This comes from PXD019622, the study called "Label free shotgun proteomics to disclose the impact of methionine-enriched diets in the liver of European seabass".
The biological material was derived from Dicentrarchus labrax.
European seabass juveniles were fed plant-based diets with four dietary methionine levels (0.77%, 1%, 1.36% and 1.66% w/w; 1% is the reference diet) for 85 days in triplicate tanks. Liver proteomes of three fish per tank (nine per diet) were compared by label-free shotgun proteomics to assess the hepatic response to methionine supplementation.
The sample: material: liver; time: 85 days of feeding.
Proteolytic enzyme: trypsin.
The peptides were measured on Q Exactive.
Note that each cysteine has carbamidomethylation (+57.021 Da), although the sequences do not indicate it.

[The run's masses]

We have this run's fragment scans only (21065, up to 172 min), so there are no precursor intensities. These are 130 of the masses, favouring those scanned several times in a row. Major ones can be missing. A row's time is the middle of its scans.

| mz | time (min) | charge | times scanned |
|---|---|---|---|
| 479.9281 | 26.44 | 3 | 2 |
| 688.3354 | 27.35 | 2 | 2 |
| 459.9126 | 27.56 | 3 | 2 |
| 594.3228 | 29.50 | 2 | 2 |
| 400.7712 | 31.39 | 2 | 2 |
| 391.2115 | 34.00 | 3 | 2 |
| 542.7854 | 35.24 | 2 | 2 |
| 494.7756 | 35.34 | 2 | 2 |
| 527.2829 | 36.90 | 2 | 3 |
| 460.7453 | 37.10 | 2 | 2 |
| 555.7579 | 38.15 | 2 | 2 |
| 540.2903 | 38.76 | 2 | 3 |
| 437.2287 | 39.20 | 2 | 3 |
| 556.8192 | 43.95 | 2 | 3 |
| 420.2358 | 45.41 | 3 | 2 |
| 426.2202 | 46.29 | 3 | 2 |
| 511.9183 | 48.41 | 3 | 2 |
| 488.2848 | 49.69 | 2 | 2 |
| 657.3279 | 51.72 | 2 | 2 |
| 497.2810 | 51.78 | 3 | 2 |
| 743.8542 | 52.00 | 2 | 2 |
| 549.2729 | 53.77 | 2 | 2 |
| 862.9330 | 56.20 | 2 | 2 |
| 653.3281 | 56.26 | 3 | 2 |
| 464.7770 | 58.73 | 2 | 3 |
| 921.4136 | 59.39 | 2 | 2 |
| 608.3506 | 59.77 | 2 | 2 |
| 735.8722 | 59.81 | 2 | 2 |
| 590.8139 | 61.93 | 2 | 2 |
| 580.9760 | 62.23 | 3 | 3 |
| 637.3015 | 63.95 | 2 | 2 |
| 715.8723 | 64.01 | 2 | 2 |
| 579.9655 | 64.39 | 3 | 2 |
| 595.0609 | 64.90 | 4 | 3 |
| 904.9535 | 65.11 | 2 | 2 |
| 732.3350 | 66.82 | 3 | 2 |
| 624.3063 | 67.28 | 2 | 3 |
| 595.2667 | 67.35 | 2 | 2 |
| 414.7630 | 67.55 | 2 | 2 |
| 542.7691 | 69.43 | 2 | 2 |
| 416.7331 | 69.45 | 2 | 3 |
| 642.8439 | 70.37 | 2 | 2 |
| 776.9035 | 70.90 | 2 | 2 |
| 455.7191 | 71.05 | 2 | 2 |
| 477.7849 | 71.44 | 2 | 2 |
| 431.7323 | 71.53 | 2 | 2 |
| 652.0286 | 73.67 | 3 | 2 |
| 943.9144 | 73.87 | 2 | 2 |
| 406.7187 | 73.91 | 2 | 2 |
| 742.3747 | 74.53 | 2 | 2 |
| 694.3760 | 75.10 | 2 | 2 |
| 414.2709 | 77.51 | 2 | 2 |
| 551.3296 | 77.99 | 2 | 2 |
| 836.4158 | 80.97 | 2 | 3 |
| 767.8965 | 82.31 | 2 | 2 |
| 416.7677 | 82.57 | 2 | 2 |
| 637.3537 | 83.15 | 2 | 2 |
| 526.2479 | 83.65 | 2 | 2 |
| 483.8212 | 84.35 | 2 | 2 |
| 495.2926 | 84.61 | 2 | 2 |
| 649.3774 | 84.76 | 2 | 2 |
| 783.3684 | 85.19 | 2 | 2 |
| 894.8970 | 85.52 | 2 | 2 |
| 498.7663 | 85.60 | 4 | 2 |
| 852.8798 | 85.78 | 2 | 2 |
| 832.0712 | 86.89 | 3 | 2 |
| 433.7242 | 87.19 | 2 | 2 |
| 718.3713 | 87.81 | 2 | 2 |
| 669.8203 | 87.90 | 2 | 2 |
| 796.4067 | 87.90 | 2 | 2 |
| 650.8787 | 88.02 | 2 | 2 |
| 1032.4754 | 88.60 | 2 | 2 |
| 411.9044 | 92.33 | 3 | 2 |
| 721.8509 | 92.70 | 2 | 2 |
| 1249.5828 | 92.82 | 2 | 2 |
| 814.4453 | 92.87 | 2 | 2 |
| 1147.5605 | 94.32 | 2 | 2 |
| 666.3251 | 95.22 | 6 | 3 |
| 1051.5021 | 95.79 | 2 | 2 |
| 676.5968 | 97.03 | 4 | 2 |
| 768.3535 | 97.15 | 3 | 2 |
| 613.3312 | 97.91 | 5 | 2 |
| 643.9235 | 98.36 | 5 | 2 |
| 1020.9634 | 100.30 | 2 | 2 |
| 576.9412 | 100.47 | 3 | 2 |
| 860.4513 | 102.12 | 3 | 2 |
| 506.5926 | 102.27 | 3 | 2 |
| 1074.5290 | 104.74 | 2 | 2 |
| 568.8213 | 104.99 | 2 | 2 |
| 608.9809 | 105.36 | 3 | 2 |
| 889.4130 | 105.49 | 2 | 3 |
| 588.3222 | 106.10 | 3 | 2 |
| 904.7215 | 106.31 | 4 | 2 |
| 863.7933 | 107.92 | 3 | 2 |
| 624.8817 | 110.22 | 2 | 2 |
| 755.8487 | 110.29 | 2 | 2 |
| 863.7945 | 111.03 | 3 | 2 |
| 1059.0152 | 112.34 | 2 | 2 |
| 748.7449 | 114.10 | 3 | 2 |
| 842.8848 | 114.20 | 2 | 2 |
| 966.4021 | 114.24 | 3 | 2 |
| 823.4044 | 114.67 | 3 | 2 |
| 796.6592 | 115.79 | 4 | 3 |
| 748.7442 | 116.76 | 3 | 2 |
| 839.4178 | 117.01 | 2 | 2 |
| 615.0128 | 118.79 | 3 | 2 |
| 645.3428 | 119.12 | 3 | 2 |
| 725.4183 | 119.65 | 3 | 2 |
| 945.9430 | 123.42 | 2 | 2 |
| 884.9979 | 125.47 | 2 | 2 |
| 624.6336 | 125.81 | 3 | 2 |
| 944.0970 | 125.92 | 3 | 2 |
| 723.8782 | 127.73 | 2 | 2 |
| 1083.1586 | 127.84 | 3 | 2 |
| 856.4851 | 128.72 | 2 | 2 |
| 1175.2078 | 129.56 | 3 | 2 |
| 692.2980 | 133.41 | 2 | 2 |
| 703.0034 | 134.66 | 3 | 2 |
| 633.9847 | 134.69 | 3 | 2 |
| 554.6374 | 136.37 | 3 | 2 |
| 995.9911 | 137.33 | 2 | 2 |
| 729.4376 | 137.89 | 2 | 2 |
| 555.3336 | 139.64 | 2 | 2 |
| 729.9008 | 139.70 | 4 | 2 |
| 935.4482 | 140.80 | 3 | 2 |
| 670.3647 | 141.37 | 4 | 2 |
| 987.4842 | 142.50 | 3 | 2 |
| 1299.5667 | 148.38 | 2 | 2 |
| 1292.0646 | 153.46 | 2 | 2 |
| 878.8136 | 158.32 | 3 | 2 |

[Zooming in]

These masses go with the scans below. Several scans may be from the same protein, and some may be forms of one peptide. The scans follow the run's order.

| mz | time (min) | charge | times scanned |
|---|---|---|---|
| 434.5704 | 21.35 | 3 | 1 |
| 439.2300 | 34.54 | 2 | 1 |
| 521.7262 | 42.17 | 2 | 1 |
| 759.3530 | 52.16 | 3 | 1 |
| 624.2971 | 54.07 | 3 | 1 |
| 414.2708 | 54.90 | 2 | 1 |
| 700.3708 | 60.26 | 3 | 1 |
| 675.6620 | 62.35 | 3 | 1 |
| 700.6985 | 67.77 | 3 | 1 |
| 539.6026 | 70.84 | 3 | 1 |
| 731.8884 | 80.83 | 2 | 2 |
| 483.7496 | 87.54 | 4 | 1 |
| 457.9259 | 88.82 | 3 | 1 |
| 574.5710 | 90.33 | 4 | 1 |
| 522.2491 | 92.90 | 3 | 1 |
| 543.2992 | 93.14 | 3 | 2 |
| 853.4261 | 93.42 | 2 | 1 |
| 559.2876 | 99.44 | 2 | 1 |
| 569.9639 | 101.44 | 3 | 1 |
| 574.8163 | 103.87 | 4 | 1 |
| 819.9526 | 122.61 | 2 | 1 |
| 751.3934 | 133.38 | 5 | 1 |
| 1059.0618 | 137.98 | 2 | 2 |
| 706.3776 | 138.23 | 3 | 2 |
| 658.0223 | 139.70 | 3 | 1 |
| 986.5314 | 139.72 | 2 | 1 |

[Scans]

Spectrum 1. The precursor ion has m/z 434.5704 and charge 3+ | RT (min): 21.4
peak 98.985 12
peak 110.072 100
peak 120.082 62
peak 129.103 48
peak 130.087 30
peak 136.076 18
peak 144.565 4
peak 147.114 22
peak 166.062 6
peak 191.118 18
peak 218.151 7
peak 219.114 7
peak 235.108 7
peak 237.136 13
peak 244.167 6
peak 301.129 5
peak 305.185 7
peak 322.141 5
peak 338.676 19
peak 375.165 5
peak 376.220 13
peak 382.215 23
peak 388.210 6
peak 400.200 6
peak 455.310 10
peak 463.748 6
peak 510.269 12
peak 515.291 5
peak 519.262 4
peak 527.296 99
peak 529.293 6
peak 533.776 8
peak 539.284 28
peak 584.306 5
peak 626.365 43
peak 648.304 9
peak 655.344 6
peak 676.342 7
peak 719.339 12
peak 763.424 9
ID: RVVGDVHYASAK - 0.99
Protein: C-1-tetrahydrofolate synthase, cytoplasmic (A0A8C4EMD1)
Explained peaks: 110.072 immonium H, 527.296 b5+, 129.103 y1-H2O+, 626.365 b6+, 130.087 y1-NH3+, 539.284 y5+, 382.215 b7++, 147.114 y1+, 338.676 y6++, 136.076 immonium Y, 376.220 y4+, 237.136 internal-VH, 510.269 b5-NH3+, 763.424 b7+, 533.776 b10-H2O++, 305.185 y3+, 218.151 y2+, 235.108 internal-YA, 676.342 y6+, 463.748 b8++, 388.210 y7++, 400.200 internal-VHY, 322.141 internal-YAS, 301.129 internal-HY

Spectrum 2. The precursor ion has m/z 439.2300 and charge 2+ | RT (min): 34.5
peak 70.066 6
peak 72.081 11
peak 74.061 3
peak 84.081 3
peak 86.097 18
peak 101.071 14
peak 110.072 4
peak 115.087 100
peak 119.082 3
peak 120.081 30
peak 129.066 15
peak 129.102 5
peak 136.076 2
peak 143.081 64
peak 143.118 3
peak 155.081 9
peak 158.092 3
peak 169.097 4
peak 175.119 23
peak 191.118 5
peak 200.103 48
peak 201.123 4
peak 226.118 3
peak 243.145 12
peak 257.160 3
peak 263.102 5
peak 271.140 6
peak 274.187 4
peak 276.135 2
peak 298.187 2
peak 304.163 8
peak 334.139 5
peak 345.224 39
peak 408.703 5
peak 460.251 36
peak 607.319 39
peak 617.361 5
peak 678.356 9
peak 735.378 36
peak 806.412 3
ID: AAGAFDAVR - 0.99
Protein: C-1-tetrahydrofolate synthase, cytoplasmic (A0A8C4EMD1)
Explained peaks: 115.087 a2+, 143.081 b2+, 200.103 b3+, 345.224 y3+, 607.319 y5+, 735.378 y7+, 460.251 y4+, 120.081 immonium F, 175.119 y1+, 129.066 internal-AG, 101.071 internal-AG-CO, 243.145 a4+, 72.081 immonium V, 678.356 y6+, 304.163 y5++, 271.140 b4+, 263.102 internal-FD, 334.139 internal-AFD, 274.187 y2+, 806.412 y8+, 257.160 y2-NH3+, 158.092 y1-NH3+, 276.135 internal-GAF

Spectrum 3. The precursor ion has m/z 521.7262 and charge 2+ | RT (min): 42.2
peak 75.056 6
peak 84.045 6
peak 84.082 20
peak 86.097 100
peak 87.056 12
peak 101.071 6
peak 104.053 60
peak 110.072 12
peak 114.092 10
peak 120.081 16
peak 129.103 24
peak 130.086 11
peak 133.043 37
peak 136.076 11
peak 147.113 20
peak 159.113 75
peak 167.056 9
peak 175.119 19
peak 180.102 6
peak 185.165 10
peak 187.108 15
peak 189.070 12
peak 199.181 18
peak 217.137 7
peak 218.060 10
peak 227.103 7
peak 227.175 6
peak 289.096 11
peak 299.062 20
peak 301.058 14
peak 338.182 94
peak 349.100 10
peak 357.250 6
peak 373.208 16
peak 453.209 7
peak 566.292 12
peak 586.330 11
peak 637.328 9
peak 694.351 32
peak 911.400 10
ID: MGCGALDYR - 0.99
Protein: Presequence protease, mitochondrial (pitrm1, A0A8C4ICH9)
Explained peaks: 86.097 immonium L/I, 338.182 y2+, 104.053 immonium M, 133.043 immonium C(cam), 694.351 y6+, 175.119 y1+, 189.070 b2+, 566.292 y4+, 136.076 immonium Y, 289.096 internal-CGA, 911.400 y8+, 218.060 internal-GC, 349.100 b3+, 637.328 y5+, 453.209 y3+

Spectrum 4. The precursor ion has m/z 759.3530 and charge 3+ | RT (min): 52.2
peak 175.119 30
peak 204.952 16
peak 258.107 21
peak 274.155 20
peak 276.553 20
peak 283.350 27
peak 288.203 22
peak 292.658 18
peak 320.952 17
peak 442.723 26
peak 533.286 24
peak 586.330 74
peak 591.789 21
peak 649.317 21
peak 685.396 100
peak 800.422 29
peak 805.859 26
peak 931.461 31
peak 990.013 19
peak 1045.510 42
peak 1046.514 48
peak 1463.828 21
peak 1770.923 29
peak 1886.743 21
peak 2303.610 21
ID: KYEDICPSTHNMDVPNVTR - 0.90
Protein: Eukaryotic translation initiation factor 5A (LOC127361630, A0A8P4KCQ4)
Explained peaks: 685.396 y6+, 586.330 y5+, 1046.514 y9+ 13C, 1045.510 y9+, 931.461 y8+, 175.119 y1+, 800.422 y7+, 805.859 y14-NH3++, 591.789 y10++, 649.317 b5+, 274.155 b2-H2O+

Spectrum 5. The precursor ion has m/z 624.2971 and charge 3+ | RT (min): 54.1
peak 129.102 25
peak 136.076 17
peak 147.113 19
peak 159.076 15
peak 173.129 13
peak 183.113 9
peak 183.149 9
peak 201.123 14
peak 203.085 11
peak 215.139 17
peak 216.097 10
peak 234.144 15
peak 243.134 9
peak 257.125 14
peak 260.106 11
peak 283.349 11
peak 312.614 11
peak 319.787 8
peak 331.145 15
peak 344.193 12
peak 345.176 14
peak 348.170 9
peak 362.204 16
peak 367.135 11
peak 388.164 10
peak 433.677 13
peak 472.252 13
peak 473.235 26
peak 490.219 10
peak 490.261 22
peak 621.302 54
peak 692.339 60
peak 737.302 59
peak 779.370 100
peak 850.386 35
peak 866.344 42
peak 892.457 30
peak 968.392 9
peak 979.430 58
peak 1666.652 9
ID: LPCHGGDLELSAMQQSK - 0.99
Protein: Cystatin-B (CYTB, E6ZIU0)
Explained peaks: 779.370 y7+, 692.339 y6+, 737.302 b7+, 979.430 b9+, 621.302 y5+, 850.386 b8+, 892.457 y8+, 473.235 y4-NH3+, 129.102 y1-H2O+, 490.261 y4+, 147.113 y1+, 215.139 internal-LE-CO, 362.204 y3+, 331.145 internal-AMQ, 159.076 internal-SA, 234.144 y2+, 257.125 internal-QQ, 201.123 internal-LS, 345.176 y3-NH3+, 173.129 internal-LS-CO, 472.252 y4-H2O+, 344.193 y3-H2O+, 260.106 internal-MQ, 367.135 internal-HGGD, 203.085 internal-AM, 216.097 internal-QS, 490.219 b9++, 388.164 internal-MQQ, 183.149 a2+, 243.134 internal-LE, 183.113 internal-LS-H2O

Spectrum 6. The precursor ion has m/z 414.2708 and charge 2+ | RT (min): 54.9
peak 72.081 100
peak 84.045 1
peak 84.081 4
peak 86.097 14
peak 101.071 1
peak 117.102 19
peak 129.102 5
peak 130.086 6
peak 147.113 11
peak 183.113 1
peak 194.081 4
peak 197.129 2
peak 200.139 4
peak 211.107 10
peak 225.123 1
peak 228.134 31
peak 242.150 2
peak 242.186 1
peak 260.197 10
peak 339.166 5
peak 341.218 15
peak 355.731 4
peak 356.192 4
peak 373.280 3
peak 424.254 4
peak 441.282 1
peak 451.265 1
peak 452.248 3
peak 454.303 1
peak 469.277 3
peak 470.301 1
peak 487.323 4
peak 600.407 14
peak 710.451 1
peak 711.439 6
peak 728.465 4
ID: VQLNIIK - 0.99
Protein: C-1-tetrahydrofolate synthase, cytoplasmic (A0A8C4EMD1)
Explained peaks: 72.081 immonium V, 228.134 b2+, 341.218 b3+, 600.407 y5+, 86.097 immonium L/I, 147.113 y1+, 260.197 y2+, 211.107 b2-NH3+, 130.086 y1-NH3+, 711.439 y6-NH3+, 129.102 y1-H2O+, 728.465 y6+, 487.323 y4+, 200.139 a2+, 356.192 internal-QLN, 84.081 immonium K-NH3, 469.277 internal-QLNI, 373.280 y3+, 242.150 internal-QL, 101.071 immonium Q, 454.303 internal-LNII, 242.186 y2-H2O+, 84.045 immonium Q-NH3, 470.301 y4-NH3+

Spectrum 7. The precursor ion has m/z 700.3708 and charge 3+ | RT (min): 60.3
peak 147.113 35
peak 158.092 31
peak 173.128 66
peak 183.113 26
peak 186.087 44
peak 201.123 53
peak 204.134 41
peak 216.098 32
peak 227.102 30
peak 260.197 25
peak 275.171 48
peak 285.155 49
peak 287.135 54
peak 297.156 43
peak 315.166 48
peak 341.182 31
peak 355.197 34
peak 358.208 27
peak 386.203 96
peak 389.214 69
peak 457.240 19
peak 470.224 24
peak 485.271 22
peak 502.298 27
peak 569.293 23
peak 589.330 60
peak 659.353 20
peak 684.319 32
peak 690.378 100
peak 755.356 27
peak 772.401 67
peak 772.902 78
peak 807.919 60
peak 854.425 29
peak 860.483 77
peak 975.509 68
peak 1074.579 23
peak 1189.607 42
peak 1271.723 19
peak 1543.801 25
ID: VTNAVAPEKDVDGLTSINAGK - 0.99
Protein: C-1-tetrahydrofolate synthase, cytoplasmic (A0A8C4EMD1)
Explained peaks: 690.378 y7+, 386.203 b4+, 772.902 y15++ 13C, 860.483 y9+, 389.214 y4+, 975.509 y10+, 772.401 y15++, 173.128 a2+, 807.919 y16++, 589.330 y6+, 287.135 internal-TNA, 201.123 b2+, 285.155 internal-NAV, 315.166 b3+, 275.171 y3+, 186.087 internal-NA, 297.156 b3-H2O+, 1189.607 y12+, 204.134 y2+, 147.113 y1+, 355.197 internal-PEK, 216.098 internal-TN, 684.319 internal-PEKDVD, 158.092 internal-NA-CO, 227.102 internal-PE, 502.298 y5+, 358.208 a4+, 183.113 b2-H2O+, 1543.801 y15+, 470.224 internal-PEKD, 569.293 internal-PEKDV, 1074.579 y11+, 485.271 b5+, 659.353 y13++

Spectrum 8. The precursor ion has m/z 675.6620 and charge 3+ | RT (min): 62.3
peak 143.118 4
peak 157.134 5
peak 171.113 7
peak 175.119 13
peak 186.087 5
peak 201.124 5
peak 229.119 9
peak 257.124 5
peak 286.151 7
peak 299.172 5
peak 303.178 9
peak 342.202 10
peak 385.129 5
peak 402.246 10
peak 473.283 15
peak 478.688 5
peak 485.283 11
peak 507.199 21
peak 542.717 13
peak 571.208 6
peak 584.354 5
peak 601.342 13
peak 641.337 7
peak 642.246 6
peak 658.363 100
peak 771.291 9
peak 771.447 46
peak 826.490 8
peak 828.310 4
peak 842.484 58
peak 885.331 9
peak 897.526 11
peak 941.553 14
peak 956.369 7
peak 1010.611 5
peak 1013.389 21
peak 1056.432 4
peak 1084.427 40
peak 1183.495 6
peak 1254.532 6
ID: CSHWAEGGAGAVALGQAVQR - 0.99
Protein: C-1-tetrahydrofolate synthase, cytoplasmic (A0A8C4EMD1)
Explained peaks: 658.363 y6+, 842.484 y8+, 771.447 y7+, 1084.427 b11+, 1013.389 b10+, 507.199 b10++, 473.283 y4+, 941.553 y9+, 175.119 y1+, 542.717 b11++, 601.342 y5+, 402.246 y3+, 771.291 b6+, 885.331 b8+, 303.178 y2+, 286.151 y2-NH3+, 956.369 b9+, 641.337 y6-NH3+, 171.113 internal-AV, 642.246 b5+, 1254.532 b13+, 571.208 b4+, 1183.495 b12+, 478.688 b9++, 385.129 b3+, 257.124 internal-GQA, 186.087 internal-GQ, 299.172 internal-LGQ, 1056.432 a11+, 143.118 internal-AV-CO, 828.310 b7+
Probable second peptide in the scan: DLLLANKVPAAAR (2+, m/z 676.41): 229.119 b2+, 342.202 b3+, 485.283 y5+, 584.354 y6+, 826.490 y8+, 897.526 y9+, 1010.611 y10+

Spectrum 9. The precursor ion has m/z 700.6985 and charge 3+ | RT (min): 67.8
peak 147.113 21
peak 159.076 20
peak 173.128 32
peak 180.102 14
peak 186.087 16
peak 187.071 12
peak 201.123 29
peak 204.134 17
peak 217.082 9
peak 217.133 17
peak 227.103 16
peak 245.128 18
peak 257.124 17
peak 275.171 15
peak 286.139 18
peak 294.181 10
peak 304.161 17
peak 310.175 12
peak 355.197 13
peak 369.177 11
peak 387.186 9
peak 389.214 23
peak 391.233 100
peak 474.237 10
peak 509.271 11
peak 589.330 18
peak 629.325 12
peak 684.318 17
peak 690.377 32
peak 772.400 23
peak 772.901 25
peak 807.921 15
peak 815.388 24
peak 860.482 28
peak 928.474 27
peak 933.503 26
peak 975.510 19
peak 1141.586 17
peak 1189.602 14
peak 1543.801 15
Relative to scan 7, the neutral mass is about 0.98 Da heavier. The peaks in common include scan 7's y6+, y7+, y9+, y10+, y12+, y15+, y15++ and y16++. Shifted by that mass: that scan's b4+ to 387.186.
ID: VTN(+0.98)AVAPEKDVDGLTSINAGK - 0.95
Protein: C-1-tetrahydrofolate synthase, cytoplasmic (A0A8C4EMD1)
Explained peaks: 173.128 a2+, 690.377 y7+, 201.123 b2+, 860.482 y9+, 772.901 y15++ 13C, 772.400 y15++, 389.214 y4+, 147.113 y1+, 159.076 internal-N(+0.98)A-CO, 975.510 y10+, 286.139 internal-N(+0.98)AV, 589.330 y6+, 684.318 internal-PEKDVD, 204.134 y2+, 186.087 internal-NA, 227.103 internal-PE, 275.171 y3+, 1543.801 y15+, 807.921 y16++, 1189.602 y12+, 355.197 internal-PEK, 187.071 internal-N(+0.98)A, 369.177 b4-H2O+, 387.186 b4+, 217.082 internal-TN(+0.98)

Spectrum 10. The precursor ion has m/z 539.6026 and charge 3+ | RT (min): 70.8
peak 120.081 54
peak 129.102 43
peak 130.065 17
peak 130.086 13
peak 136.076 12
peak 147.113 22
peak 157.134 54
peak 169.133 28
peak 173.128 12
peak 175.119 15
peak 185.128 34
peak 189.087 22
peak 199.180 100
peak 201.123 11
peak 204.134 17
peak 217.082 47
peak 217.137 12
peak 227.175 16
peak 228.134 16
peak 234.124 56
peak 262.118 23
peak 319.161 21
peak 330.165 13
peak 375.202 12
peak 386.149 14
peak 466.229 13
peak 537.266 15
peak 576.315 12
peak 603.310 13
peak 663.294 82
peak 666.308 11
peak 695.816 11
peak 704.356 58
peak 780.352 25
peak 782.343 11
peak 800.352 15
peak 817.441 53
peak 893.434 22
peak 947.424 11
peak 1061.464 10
ID: LISELNFHPCQMK - 0.99
Protein: Presequence protease, mitochondrial (pitrm1, A0A8C4ICH9)
Explained peaks: 199.180 a2+, 663.294 y5+, 120.081 immonium F, 817.441 b7+, 129.102 y1-H2O+, 147.113 y1+, 227.175 b2+, 800.352 y6+, 386.149 internal-PCQ, 330.165 internal-ISE, 130.086 y1-NH3+, 375.202 internal-LNF, 695.816 y11++, 947.424 y7+, 1061.464 y8+

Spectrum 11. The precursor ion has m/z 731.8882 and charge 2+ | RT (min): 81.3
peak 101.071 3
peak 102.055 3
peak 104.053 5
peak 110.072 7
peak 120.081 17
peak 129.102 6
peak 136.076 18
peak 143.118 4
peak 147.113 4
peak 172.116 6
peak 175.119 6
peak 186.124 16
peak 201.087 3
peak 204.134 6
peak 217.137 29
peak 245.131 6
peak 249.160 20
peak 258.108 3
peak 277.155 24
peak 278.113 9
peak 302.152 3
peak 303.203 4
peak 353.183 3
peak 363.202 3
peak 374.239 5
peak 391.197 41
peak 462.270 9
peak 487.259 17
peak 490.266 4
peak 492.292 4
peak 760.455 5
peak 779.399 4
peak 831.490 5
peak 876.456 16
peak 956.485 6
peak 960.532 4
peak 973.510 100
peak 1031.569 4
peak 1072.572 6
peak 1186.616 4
ID: no peptide assigned

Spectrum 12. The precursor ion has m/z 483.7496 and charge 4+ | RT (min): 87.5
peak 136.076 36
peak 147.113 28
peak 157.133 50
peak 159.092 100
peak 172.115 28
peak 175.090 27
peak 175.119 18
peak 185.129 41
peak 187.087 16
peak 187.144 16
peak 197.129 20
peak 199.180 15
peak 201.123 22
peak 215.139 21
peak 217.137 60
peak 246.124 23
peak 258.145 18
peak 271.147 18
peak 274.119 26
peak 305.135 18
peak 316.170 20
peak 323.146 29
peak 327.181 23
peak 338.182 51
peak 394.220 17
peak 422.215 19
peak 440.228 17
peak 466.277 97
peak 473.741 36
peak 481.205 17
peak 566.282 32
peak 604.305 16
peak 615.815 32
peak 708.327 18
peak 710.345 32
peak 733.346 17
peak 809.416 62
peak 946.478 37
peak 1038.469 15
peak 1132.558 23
ID: IAMISWVGQHVEDYRK - 0.99
Protein: Drebrin (si:dkey-40c11.2, A0A8P4FXH0)
Explained peaks: 159.092 immonium W, 466.277 y3+, 809.416 y6+, 157.133 a2+, 185.129 b2+, 946.478 y7+, 473.741 y7++, 136.076 immonium Y, 566.282 y9++, 615.815 y10++, 710.345 y5+, 323.146 internal-GQH, 147.113 y1+, 274.119 internal-SW, 246.124 internal-SW-CO, 201.123 internal-IS, 316.170 b3+, 422.215 internal-VGQH, 481.205 internal-HVED

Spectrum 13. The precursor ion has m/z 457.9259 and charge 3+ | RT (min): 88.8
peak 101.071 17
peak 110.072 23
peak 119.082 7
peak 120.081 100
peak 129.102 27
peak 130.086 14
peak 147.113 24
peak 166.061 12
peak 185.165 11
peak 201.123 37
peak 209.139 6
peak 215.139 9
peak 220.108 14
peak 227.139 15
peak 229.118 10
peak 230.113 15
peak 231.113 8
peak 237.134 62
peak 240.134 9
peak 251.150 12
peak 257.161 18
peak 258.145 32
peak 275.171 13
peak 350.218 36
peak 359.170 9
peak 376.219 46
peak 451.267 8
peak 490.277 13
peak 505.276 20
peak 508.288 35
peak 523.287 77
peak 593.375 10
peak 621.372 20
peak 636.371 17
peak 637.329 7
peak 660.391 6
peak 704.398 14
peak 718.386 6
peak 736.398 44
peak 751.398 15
ID: VHLTGLDIFTQK - 0.99
Protein: Eukaryotic translation initiation factor 5A (LOC127361630, A0A8P4KCQ4)
Explained peaks: 120.081 immonium F, 523.287 y4+, 237.134 b2+, 376.219 y3+, 736.398 b7+, 201.123 internal-LD-CO, 350.218 b3+, 508.288 b5+, 258.145 y2-NH3+, 129.102 y1-H2O+, 147.113 y1+, 110.072 immonium H, 621.372 b6+, 505.276 y4-H2O+, 257.161 y2-H2O+, 636.371 y5+, 101.071 immonium Q, 230.113 internal-TQ, 751.398 y6+, 130.086 y1-NH3+, 490.277 b5-H2O+, 275.171 y2+, 251.150 internal-HL, 229.118 internal-LD, 593.375 a6+, 215.139 internal-LT, 451.267 b4+, 718.386 b7-H2O+, 209.139 a2+

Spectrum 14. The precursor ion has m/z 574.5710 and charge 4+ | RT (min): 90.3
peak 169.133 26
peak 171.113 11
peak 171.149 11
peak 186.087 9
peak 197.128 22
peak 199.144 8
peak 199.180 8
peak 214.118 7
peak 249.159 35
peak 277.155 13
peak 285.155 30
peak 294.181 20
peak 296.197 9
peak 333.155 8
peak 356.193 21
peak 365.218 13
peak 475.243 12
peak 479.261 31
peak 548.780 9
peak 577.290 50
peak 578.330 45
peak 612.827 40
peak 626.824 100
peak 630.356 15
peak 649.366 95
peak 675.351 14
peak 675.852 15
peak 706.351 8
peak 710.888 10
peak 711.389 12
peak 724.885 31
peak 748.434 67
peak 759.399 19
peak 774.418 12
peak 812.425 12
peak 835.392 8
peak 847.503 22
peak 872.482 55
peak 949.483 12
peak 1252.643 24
ID: KQIENAQHFGVPVVVAVNAFK - 0.99
Protein: C-1-tetrahydrofolate synthase, cytoplasmic (A0A8C4EMD1)
Explained peaks: 626.824 b11++, 649.366 y6+, 748.434 y7+, 577.290 b10++, 578.330 y5+, 479.261 y4+, 724.885 b13++, 285.155 internal-AVN, 169.133 internal-VP-CO, 1252.643 b11+, 197.128 internal-VP, 847.503 y8+, 356.193 internal-AVNA, 294.181 y2+, 675.852 b12++ 13C, 675.351 b12++, 365.218 y3+, 277.155 y2-NH3+, 812.425 b7+, 475.243 b8++, 774.418 b14++, 949.483 b8+, 171.113 internal-VA, 171.149 internal-VV-CO, 548.780 b9++, 186.087 internal-NA, 296.197 internal-VPV, 333.155 internal-NAF, 199.144 internal-VV, 214.118 internal-VN

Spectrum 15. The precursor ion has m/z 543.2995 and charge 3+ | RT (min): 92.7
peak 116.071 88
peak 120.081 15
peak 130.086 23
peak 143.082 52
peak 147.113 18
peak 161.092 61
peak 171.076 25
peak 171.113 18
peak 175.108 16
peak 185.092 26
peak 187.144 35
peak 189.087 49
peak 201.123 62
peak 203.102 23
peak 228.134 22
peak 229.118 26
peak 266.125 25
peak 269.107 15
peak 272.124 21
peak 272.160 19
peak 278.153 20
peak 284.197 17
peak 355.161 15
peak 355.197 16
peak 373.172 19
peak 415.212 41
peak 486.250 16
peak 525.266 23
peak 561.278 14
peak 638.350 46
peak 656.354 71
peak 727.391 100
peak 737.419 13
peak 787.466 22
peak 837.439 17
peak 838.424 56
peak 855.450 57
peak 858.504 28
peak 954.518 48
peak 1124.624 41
ID: STTTIGLVQALGAHMK - 0.99
Protein: C-1-tetrahydrofolate synthase, cytoplasmic (A0A8C4EMD1)
Explained peaks: 727.391 y7+, 656.354 y6+, 161.092 a2+, 855.450 y8+, 838.424 y8-NH3+, 189.087 b2+, 954.518 y9+, 1124.624 y11+, 415.212 y3+, 185.092 internal-TT-H2O, 171.076 b2-H2O+, 266.125 internal-GAH, 203.102 internal-TT, 130.086 y1-NH3+, 228.134 internal-VQ, 272.124 b3-H2O+, 278.153 y2+, 373.172 b4-H2O+, 272.160 internal-TIG, 147.113 y1+, 171.113 internal-IG, 284.197 internal-IGL, 175.108 internal-TT-CO, 486.250 y4+, 269.107 internal-HM

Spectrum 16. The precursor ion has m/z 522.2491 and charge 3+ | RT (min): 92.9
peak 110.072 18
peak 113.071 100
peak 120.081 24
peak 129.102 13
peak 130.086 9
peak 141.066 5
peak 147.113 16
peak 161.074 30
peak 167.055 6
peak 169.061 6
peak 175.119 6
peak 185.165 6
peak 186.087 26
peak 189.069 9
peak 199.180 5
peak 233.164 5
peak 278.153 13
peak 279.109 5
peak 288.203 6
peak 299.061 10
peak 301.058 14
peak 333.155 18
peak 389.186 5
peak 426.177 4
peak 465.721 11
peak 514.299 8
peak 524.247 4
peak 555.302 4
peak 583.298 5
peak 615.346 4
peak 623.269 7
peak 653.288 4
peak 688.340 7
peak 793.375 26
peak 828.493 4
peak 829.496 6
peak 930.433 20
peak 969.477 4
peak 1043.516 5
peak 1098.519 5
ID: GMGQFIHGITDEMK with an M+1 precursor - 0.99
Protein: Presequence protease, mitochondrial (pitrm1, A0A8C4ICH9)
Explained peaks: 161.074 a2+, 793.375 y7+, 186.087 internal-GQ, 120.081 immonium F, 930.433 y8+, 333.155 internal-GQF, 110.072 immonium H, 147.113 y1+, 278.153 y2+, 129.102 y1-H2O+, 465.721 y8++, 130.086 y1-NH3+, 189.069 b2+, 623.269 y5+, 688.340 y12++, 1043.516 y9+, 389.186 y3-H2O+

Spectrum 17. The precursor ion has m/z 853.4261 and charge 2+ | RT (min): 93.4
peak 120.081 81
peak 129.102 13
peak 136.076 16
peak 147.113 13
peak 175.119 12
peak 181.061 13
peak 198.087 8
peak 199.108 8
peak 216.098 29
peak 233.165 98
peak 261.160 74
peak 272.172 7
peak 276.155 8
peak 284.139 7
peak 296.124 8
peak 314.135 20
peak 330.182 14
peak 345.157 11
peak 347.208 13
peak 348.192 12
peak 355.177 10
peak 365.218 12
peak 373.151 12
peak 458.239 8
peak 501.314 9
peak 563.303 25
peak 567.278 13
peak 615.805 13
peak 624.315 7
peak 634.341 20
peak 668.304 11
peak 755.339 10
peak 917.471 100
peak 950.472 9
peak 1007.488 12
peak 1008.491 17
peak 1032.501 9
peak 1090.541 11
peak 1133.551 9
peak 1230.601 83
ID: LFSQPTDPWASTVEK - 0.99
Protein: Intersectin-1 (itsn1, A0A8C4GZX9)
Explained peaks: 917.471 y8+, 233.165 a2+, 120.081 immonium F, 261.160 b2+, 216.098 internal-SQ, 563.303 y5+, 314.135 internal-PTD, 634.341 y6+, 330.182 b3-H2O+, 129.102 y1-H2O+, 567.278 y10++, 147.113 y1+, 615.805 y11++, 348.192 b3+, 345.157 internal-WAS, 668.304 internal-PTDPWA, 355.177 internal-PWA, 1133.551 y10+, 1032.501 y9+, 276.155 y2+, 198.087 internal-SQ-H2O, 458.239 b4-H2O+, 296.124 internal-PTD-H2O, 199.108 internal-PT, 284.139 internal-PW

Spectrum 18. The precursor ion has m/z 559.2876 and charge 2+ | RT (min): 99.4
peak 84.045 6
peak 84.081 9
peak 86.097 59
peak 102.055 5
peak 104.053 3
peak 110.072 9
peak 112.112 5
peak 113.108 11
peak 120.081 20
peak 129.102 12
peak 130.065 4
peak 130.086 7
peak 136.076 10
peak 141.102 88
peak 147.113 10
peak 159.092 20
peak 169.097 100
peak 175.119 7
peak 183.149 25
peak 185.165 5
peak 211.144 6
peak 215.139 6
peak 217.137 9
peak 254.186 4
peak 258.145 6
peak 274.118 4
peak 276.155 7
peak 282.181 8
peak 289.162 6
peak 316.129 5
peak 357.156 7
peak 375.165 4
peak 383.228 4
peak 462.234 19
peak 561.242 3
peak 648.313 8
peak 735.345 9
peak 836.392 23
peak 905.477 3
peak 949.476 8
ID: not identified

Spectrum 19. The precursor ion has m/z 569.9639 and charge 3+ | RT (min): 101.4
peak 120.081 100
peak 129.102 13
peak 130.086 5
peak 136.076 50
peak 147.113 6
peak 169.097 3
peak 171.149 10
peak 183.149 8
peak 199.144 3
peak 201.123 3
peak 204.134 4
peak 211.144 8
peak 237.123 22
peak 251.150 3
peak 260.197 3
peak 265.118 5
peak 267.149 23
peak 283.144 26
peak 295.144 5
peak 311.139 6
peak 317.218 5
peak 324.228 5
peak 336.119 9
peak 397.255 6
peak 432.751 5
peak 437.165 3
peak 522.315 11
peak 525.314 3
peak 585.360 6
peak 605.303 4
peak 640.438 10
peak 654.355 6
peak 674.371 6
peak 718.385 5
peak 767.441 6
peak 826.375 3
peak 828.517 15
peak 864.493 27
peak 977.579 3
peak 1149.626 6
ID: FFTYGDLPLEQHLK - 0.99
Protein: Presequence protease, mitochondrial (pitrm1, A0A8C4ICH9)
Explained peaks: 120.081 immonium F, 136.076 immonium Y, 864.493 y7+, 267.149 a2+, 237.123 internal-TY-CO, 129.102 y1-H2O+, 336.119 internal-YGD, 183.149 internal-LP-CO, 211.144 internal-LP, 1149.626 y10+, 767.441 y6+, 147.113 y1+, 654.355 y5+, 397.255 y3+, 295.144 b2+, 432.751 y7++, 718.385 internal-PLEQHL, 130.086 y1-NH3+, 324.228 internal-LPL, 265.118 internal-TY, 605.303 internal-PLEQH, 437.165 internal-TYGD, 260.197 y2+, 525.314 y4+, 977.579 y8+, 251.150 internal-HL, 826.375 b7-H2O+

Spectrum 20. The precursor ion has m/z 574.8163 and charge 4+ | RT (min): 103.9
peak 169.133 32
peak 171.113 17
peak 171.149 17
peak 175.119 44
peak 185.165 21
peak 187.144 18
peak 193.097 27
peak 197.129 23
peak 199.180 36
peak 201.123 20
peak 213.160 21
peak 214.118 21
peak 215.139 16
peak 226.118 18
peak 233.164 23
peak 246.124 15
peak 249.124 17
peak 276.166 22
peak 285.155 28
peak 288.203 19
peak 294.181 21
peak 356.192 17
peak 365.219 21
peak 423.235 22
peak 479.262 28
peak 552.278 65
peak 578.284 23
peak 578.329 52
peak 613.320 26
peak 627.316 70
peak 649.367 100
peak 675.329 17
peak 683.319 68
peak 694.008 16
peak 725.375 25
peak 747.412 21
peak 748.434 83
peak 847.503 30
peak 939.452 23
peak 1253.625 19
ID: KQIEN(+0.98)AQHFGVPVVVAVNAFK - 0.45; alternatively KQIENAQ(+0.98)HFGVPVVVAVNAFK - 0.30; alternatively KQ(+0.98)IENAQHFGVPVVVAVNAFK - 0.10
The site of the modification is ambiguous.
Protein: C-1-tetrahydrofolate synthase, cytoplasmic (A0A8C4EMD1)
Explained peaks for the first candidate: 649.367 y6+, 748.434 y7+, 627.316 b11++, 578.329 y5+, 847.503 y8+, 479.262 y4+, 285.155 internal-AVN, 725.375 b13++, 294.181 y2+, 365.219 y3+, 1253.625 b11+, 356.192 internal-AVNA

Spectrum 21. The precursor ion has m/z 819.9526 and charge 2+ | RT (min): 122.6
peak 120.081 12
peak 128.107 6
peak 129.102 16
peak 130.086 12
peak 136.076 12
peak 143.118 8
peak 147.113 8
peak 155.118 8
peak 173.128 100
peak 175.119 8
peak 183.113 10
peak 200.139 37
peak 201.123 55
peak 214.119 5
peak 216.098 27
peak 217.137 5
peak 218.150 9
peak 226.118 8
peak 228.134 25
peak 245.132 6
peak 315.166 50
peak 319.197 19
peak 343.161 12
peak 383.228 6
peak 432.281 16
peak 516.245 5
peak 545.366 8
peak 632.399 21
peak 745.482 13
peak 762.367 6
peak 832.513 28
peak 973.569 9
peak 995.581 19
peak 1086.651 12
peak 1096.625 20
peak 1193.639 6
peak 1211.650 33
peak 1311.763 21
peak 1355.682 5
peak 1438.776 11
ID: TVNLDTYSLSLLTAK - 0.99
Protein: Drebrin (si:dkey-40c11.2, A0A8P4FXH0)
Explained peaks: 173.128 a2+, 201.123 b2+, 315.166 b3+, 200.139 y2-H2O+, 1211.650 y11+, 832.513 y8+, 228.134 internal-NL, 632.399 y6+, 1096.625 y10+, 319.197 y3+, 995.581 y9+, 432.281 y4+, 129.102 y1-H2O+, 745.482 y7+, 136.076 immonium Y, 130.086 y1-NH3+, 343.161 internal-NLD, 1438.776 y13+, 183.113 b2-H2O+, 218.150 y2+, 147.113 y1+, 545.366 y5+, 1193.639 y11-H2O+, 214.119 internal-VN

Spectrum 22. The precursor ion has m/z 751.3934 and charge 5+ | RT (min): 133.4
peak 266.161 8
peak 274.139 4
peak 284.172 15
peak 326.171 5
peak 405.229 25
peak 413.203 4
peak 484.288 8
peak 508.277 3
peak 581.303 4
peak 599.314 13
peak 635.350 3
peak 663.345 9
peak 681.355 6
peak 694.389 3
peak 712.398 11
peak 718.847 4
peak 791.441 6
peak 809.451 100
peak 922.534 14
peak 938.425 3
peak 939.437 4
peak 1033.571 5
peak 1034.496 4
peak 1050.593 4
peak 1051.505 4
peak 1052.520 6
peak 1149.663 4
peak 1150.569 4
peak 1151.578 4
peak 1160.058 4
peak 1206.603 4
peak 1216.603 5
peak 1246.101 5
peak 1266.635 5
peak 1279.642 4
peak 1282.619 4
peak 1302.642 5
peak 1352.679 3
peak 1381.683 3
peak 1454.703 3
ID: TATEEEILHSITEVNENSSVHGLIVQLPLDSIHK - 0.90
Protein: C-1-tetrahydrofolate synthase, cytoplasmic (A0A8C4EMD1)
Explained peaks: 809.451 y7+, 405.229 y7++, 284.172 y2+, 922.534 y8+, 599.314 y5+, 712.398 y6+, 663.345 internal-PLDSIH, 484.288 y4+, 266.161 y2-H2O+, 791.441 y7-H2O+, 326.171 internal-PLD, 1246.101 b23++, 1302.642 b24++, 1033.571 y9-NH3+, 1050.593 y9+, 274.139 b3+, 1149.663 y10+, 1206.603 b11-H2O+, 581.303 y5-H2O+, 718.847 b13-H2O++, 413.203 internal-PLDS, 1454.703 b13+, 694.389 y6-H2O+

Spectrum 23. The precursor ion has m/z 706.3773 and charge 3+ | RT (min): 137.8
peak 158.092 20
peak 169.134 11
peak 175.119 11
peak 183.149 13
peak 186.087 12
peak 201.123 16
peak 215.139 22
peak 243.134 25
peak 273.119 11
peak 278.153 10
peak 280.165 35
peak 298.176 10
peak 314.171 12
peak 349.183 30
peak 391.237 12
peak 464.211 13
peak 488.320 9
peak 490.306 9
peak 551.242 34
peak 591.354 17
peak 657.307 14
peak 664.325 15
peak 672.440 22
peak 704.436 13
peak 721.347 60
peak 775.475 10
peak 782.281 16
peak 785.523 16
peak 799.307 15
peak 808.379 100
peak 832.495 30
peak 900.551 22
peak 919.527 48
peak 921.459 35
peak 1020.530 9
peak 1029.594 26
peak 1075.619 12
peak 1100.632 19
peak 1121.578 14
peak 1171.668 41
ID: SGQPITTEDLGVSGALTVLMK - 0.99
Protein: C-1-tetrahydrofolate synthase, cytoplasmic (A0A8C4EMD1)
Explained peaks: 919.527 y9+, 1171.668 y12-NH3+, 832.495 y8+, 591.354 y5+, 657.307 internal-PITTED, 704.436 y6+, 1075.619 y11+, 391.237 y3+, 273.119 b3+, 775.475 y7+, 278.153 y2+, 490.306 y4+

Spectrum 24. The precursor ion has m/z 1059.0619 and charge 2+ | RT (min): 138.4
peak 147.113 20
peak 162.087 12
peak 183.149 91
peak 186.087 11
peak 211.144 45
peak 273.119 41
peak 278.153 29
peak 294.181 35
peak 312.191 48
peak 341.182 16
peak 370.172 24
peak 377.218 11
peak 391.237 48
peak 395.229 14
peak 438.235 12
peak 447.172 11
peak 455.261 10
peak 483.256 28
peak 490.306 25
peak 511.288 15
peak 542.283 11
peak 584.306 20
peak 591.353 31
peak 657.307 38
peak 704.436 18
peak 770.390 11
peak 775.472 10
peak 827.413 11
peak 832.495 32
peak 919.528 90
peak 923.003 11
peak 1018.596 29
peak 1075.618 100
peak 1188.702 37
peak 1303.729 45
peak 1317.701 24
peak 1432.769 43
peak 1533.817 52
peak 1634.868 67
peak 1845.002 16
Same neutral mass as scan 23, at another charge. Recurring here: scan 23's y3+, y4+, y5+, y6+, y7+, y8+, y9+ and y11+.
ID: SGQPITTEDLGVSGALTVLMK - 0.99
Protein: C-1-tetrahydrofolate synthase, cytoplasmic (A0A8C4EMD1)
Explained peaks: 1075.618 y11+, 183.149 internal-PI-CO, 919.528 y9+, 1634.868 y16+, 1533.817 y15+, 391.237 y3+, 312.191 internal-PIT, 211.144 internal-PI, 1303.729 y13+, 1432.769 y14+, 273.119 b3+, 657.307 internal-PITTED, 1188.702 y12+, 294.181 internal-PIT-H2O, 832.495 y8+, 591.353 y5+, 278.153 y2+, 1018.596 y10+, 483.256 b5+, 490.306 y4+, 370.172 b4+, 147.113 y1+, 584.306 b6+, 704.436 y6+, 1845.002 y18+, 186.087 internal-GQ, 447.172 internal-TTED, 542.283 internal-PITTE, 923.003 y18++, 455.261 a5+, 775.472 y7+

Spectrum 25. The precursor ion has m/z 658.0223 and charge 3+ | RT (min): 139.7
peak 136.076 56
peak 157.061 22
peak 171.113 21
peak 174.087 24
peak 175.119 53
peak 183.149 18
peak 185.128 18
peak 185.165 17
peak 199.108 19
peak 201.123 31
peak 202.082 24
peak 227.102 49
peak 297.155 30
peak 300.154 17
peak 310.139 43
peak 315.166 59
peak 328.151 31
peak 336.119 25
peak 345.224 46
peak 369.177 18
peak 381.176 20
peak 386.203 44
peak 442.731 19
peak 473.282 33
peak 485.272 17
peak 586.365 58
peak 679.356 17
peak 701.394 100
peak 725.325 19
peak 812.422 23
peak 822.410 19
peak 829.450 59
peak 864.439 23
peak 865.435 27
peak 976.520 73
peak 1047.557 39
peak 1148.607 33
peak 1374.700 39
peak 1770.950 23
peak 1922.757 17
ID: NSIAVLPETAFQDLQGLR - 0.99
Protein: Insulin-like growth factor binding protein, acid labile subunit (A0A8C4ISS9)
Explained peaks: 701.394 y6+, 976.520 y8+, 315.166 b3+, 829.450 y7+, 586.365 y5+, 175.119 y1+, 227.102 internal-PE, 345.224 y3+, 386.203 b4+, 310.139 internal-PET-H2O, 1374.700 y12+, 1047.557 y9+, 473.282 y4+, 1148.607 y10+, 328.151 internal-PET, 201.123 internal-SI, 297.155 b3-H2O+, 174.087 a2+, 202.082 b2+, 812.422 y7-NH3+, 171.113 internal-AV, 199.108 internal-PE-CO, 185.128 internal-IA, 369.177 b4-NH3+, 485.272 b5+

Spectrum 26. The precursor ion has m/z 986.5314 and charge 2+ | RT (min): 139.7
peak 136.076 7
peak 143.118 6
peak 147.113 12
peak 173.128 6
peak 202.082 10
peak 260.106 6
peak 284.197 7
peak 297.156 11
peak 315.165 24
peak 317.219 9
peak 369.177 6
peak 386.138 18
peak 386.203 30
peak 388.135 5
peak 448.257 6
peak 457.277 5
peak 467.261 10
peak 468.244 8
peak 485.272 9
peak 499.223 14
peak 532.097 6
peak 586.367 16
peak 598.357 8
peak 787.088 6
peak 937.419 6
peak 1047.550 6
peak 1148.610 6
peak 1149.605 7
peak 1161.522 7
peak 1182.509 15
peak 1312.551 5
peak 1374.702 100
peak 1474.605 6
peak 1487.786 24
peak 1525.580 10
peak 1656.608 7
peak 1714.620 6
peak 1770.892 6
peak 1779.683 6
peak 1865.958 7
Same neutral mass as scan 25, at another charge and at about the same time. The peaks in common include scan 25's b2+, b3+, b4+, b5+, y5+, y9+, y10+ and y12+.
ID: NSIAVLPETAFQDLQGLR - 0.90
Protein: Insulin-like growth factor binding protein, acid labile subunit (A0A8C4ISS9)
Explained peaks: 1374.702 y12+, 386.203 b4+, 315.165 b3+, 1487.786 y13+, 586.367 y5+, 297.156 b3-H2O+, 467.261 b5-H2O+, 202.082 b2+, 485.272 b5+, 468.244 b5-NH3+, 598.357 b6+, 284.197 internal-IAV, 1149.605 y10+ 13C, 1047.550 y9+, 1148.610 y10+, 369.177 b4-NH3+, 457.277 a5+

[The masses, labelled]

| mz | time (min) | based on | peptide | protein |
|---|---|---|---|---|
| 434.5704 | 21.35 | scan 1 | RVVGDVHYASAK | C-1-tetrahydrofolate synthase, cytoplasmic (A0A8C4EMD1) |
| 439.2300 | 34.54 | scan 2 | AAGAFDAVR | C-1-tetrahydrofolate synthase, cytoplasmic (A0A8C4EMD1) |
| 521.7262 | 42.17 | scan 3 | MGCGALDYR | pitrm1 |
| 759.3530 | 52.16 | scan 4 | KYEDICPSTHNMDVPNVTR | Eukaryotic translation initiation factor 5A (A0A8P4KCQ4) |
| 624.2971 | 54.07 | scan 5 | LPCHGGDLELSAMQQSK | CYTB |
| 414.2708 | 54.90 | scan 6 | VQLNIIK | C-1-tetrahydrofolate synthase, cytoplasmic (A0A8C4EMD1) |
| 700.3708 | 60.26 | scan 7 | VTNAVAPEKDVDGLTSINAGK | C-1-tetrahydrofolate synthase, cytoplasmic (A0A8C4EMD1) |
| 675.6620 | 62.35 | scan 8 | CSHWAEGGAGAVALGQAVQR | C-1-tetrahydrofolate synthase, cytoplasmic (A0A8C4EMD1) |
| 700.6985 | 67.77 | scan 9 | VTN(+0.98)AVAPEKDVDGLTSINAGK | C-1-tetrahydrofolate synthase, cytoplasmic (A0A8C4EMD1) |
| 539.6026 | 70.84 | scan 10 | LISELNFHPCQMK | pitrm1 |
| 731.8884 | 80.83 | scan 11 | unlabelled | - |
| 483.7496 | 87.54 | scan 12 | IAMISWVGQHVEDYRK | si:dkey-40c11.2 |
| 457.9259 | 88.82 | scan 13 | VHLTGLDIFTQK | Eukaryotic translation initiation factor 5A (A0A8P4KCQ4) |
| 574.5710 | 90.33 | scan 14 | KQIENAQHFGVPVVVAVNAFK | C-1-tetrahydrofolate synthase, cytoplasmic (A0A8C4EMD1) |
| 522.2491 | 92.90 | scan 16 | GMGQFIHGITDEMK with an M+1 precursor | pitrm1 |
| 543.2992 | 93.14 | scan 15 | STTTIGLVQALGAHMK | C-1-tetrahydrofolate synthase, cytoplasmic (A0A8C4EMD1) |
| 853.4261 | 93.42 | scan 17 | LFSQPTDPWASTVEK | itsn1 |
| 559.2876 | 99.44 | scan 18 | unlabelled | - |
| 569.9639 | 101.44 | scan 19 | FFTYGDLPLEQHLK | pitrm1 |
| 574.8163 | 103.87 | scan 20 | KQIEN(+0.98)AQHFGVPVVVAVNAFK (site uncertain) | C-1-tetrahydrofolate synthase, cytoplasmic (A0A8C4EMD1) |
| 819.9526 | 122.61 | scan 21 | TVNLDTYSLSLLTAK | si:dkey-40c11.2 |
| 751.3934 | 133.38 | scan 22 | TATEEEILHSITEVNENSSVHGLIVQLPLDSIHK | C-1-tetrahydrofolate synthase, cytoplasmic (A0A8C4EMD1) |
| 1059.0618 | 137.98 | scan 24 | SGQPITTEDLGVSGALTVLMK | C-1-tetrahydrofolate synthase, cytoplasmic (A0A8C4EMD1) |
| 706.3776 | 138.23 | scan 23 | SGQPITTEDLGVSGALTVLMK | C-1-tetrahydrofolate synthase, cytoplasmic (A0A8C4EMD1) |
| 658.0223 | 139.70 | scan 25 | NSIAVLPETAFQDLQGLR | Insulin-like growth factor binding protein, acid labile subunit (A0A8C4ISS9) |
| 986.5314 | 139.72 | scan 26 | NSIAVLPETAFQDLQGLR | Insulin-like growth factor binding protein, acid labile subunit (A0A8C4ISS9) |

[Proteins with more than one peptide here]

- Scans 1, 2, 6, 7, 8, 9, 14, 15, 20, 22, 23 and 24: 9 peptides of C-1-tetrahydrofolate synthase, cytoplasmic (A0A8C4EMD1). These scans cover residues 101-134, 140-160, 277-288, 381-387, 413-428, 622-642, 766-786 and 802-830 of its 961 residues.
- Scans 3, 10, 16 and 19: 4 peptides of Presequence protease, mitochondrial (pitrm1, A0A8C4ICH9). These scans cover residues 263-276, 622-630, 831-843 and 961-974 of its 1025 residues.
- Scans 4 and 13: 2 peptides of Eukaryotic translation initiation factor 5A (LOC127361630, A0A8P4KCQ4). These scans cover residues 55-85 of its 152 residues.
- Scans 12 and 21: 2 peptides of Drebrin (si:dkey-40c11.2, A0A8P4FXH0). These scans cover residues 5-19 and 82-97 of its 823 residues.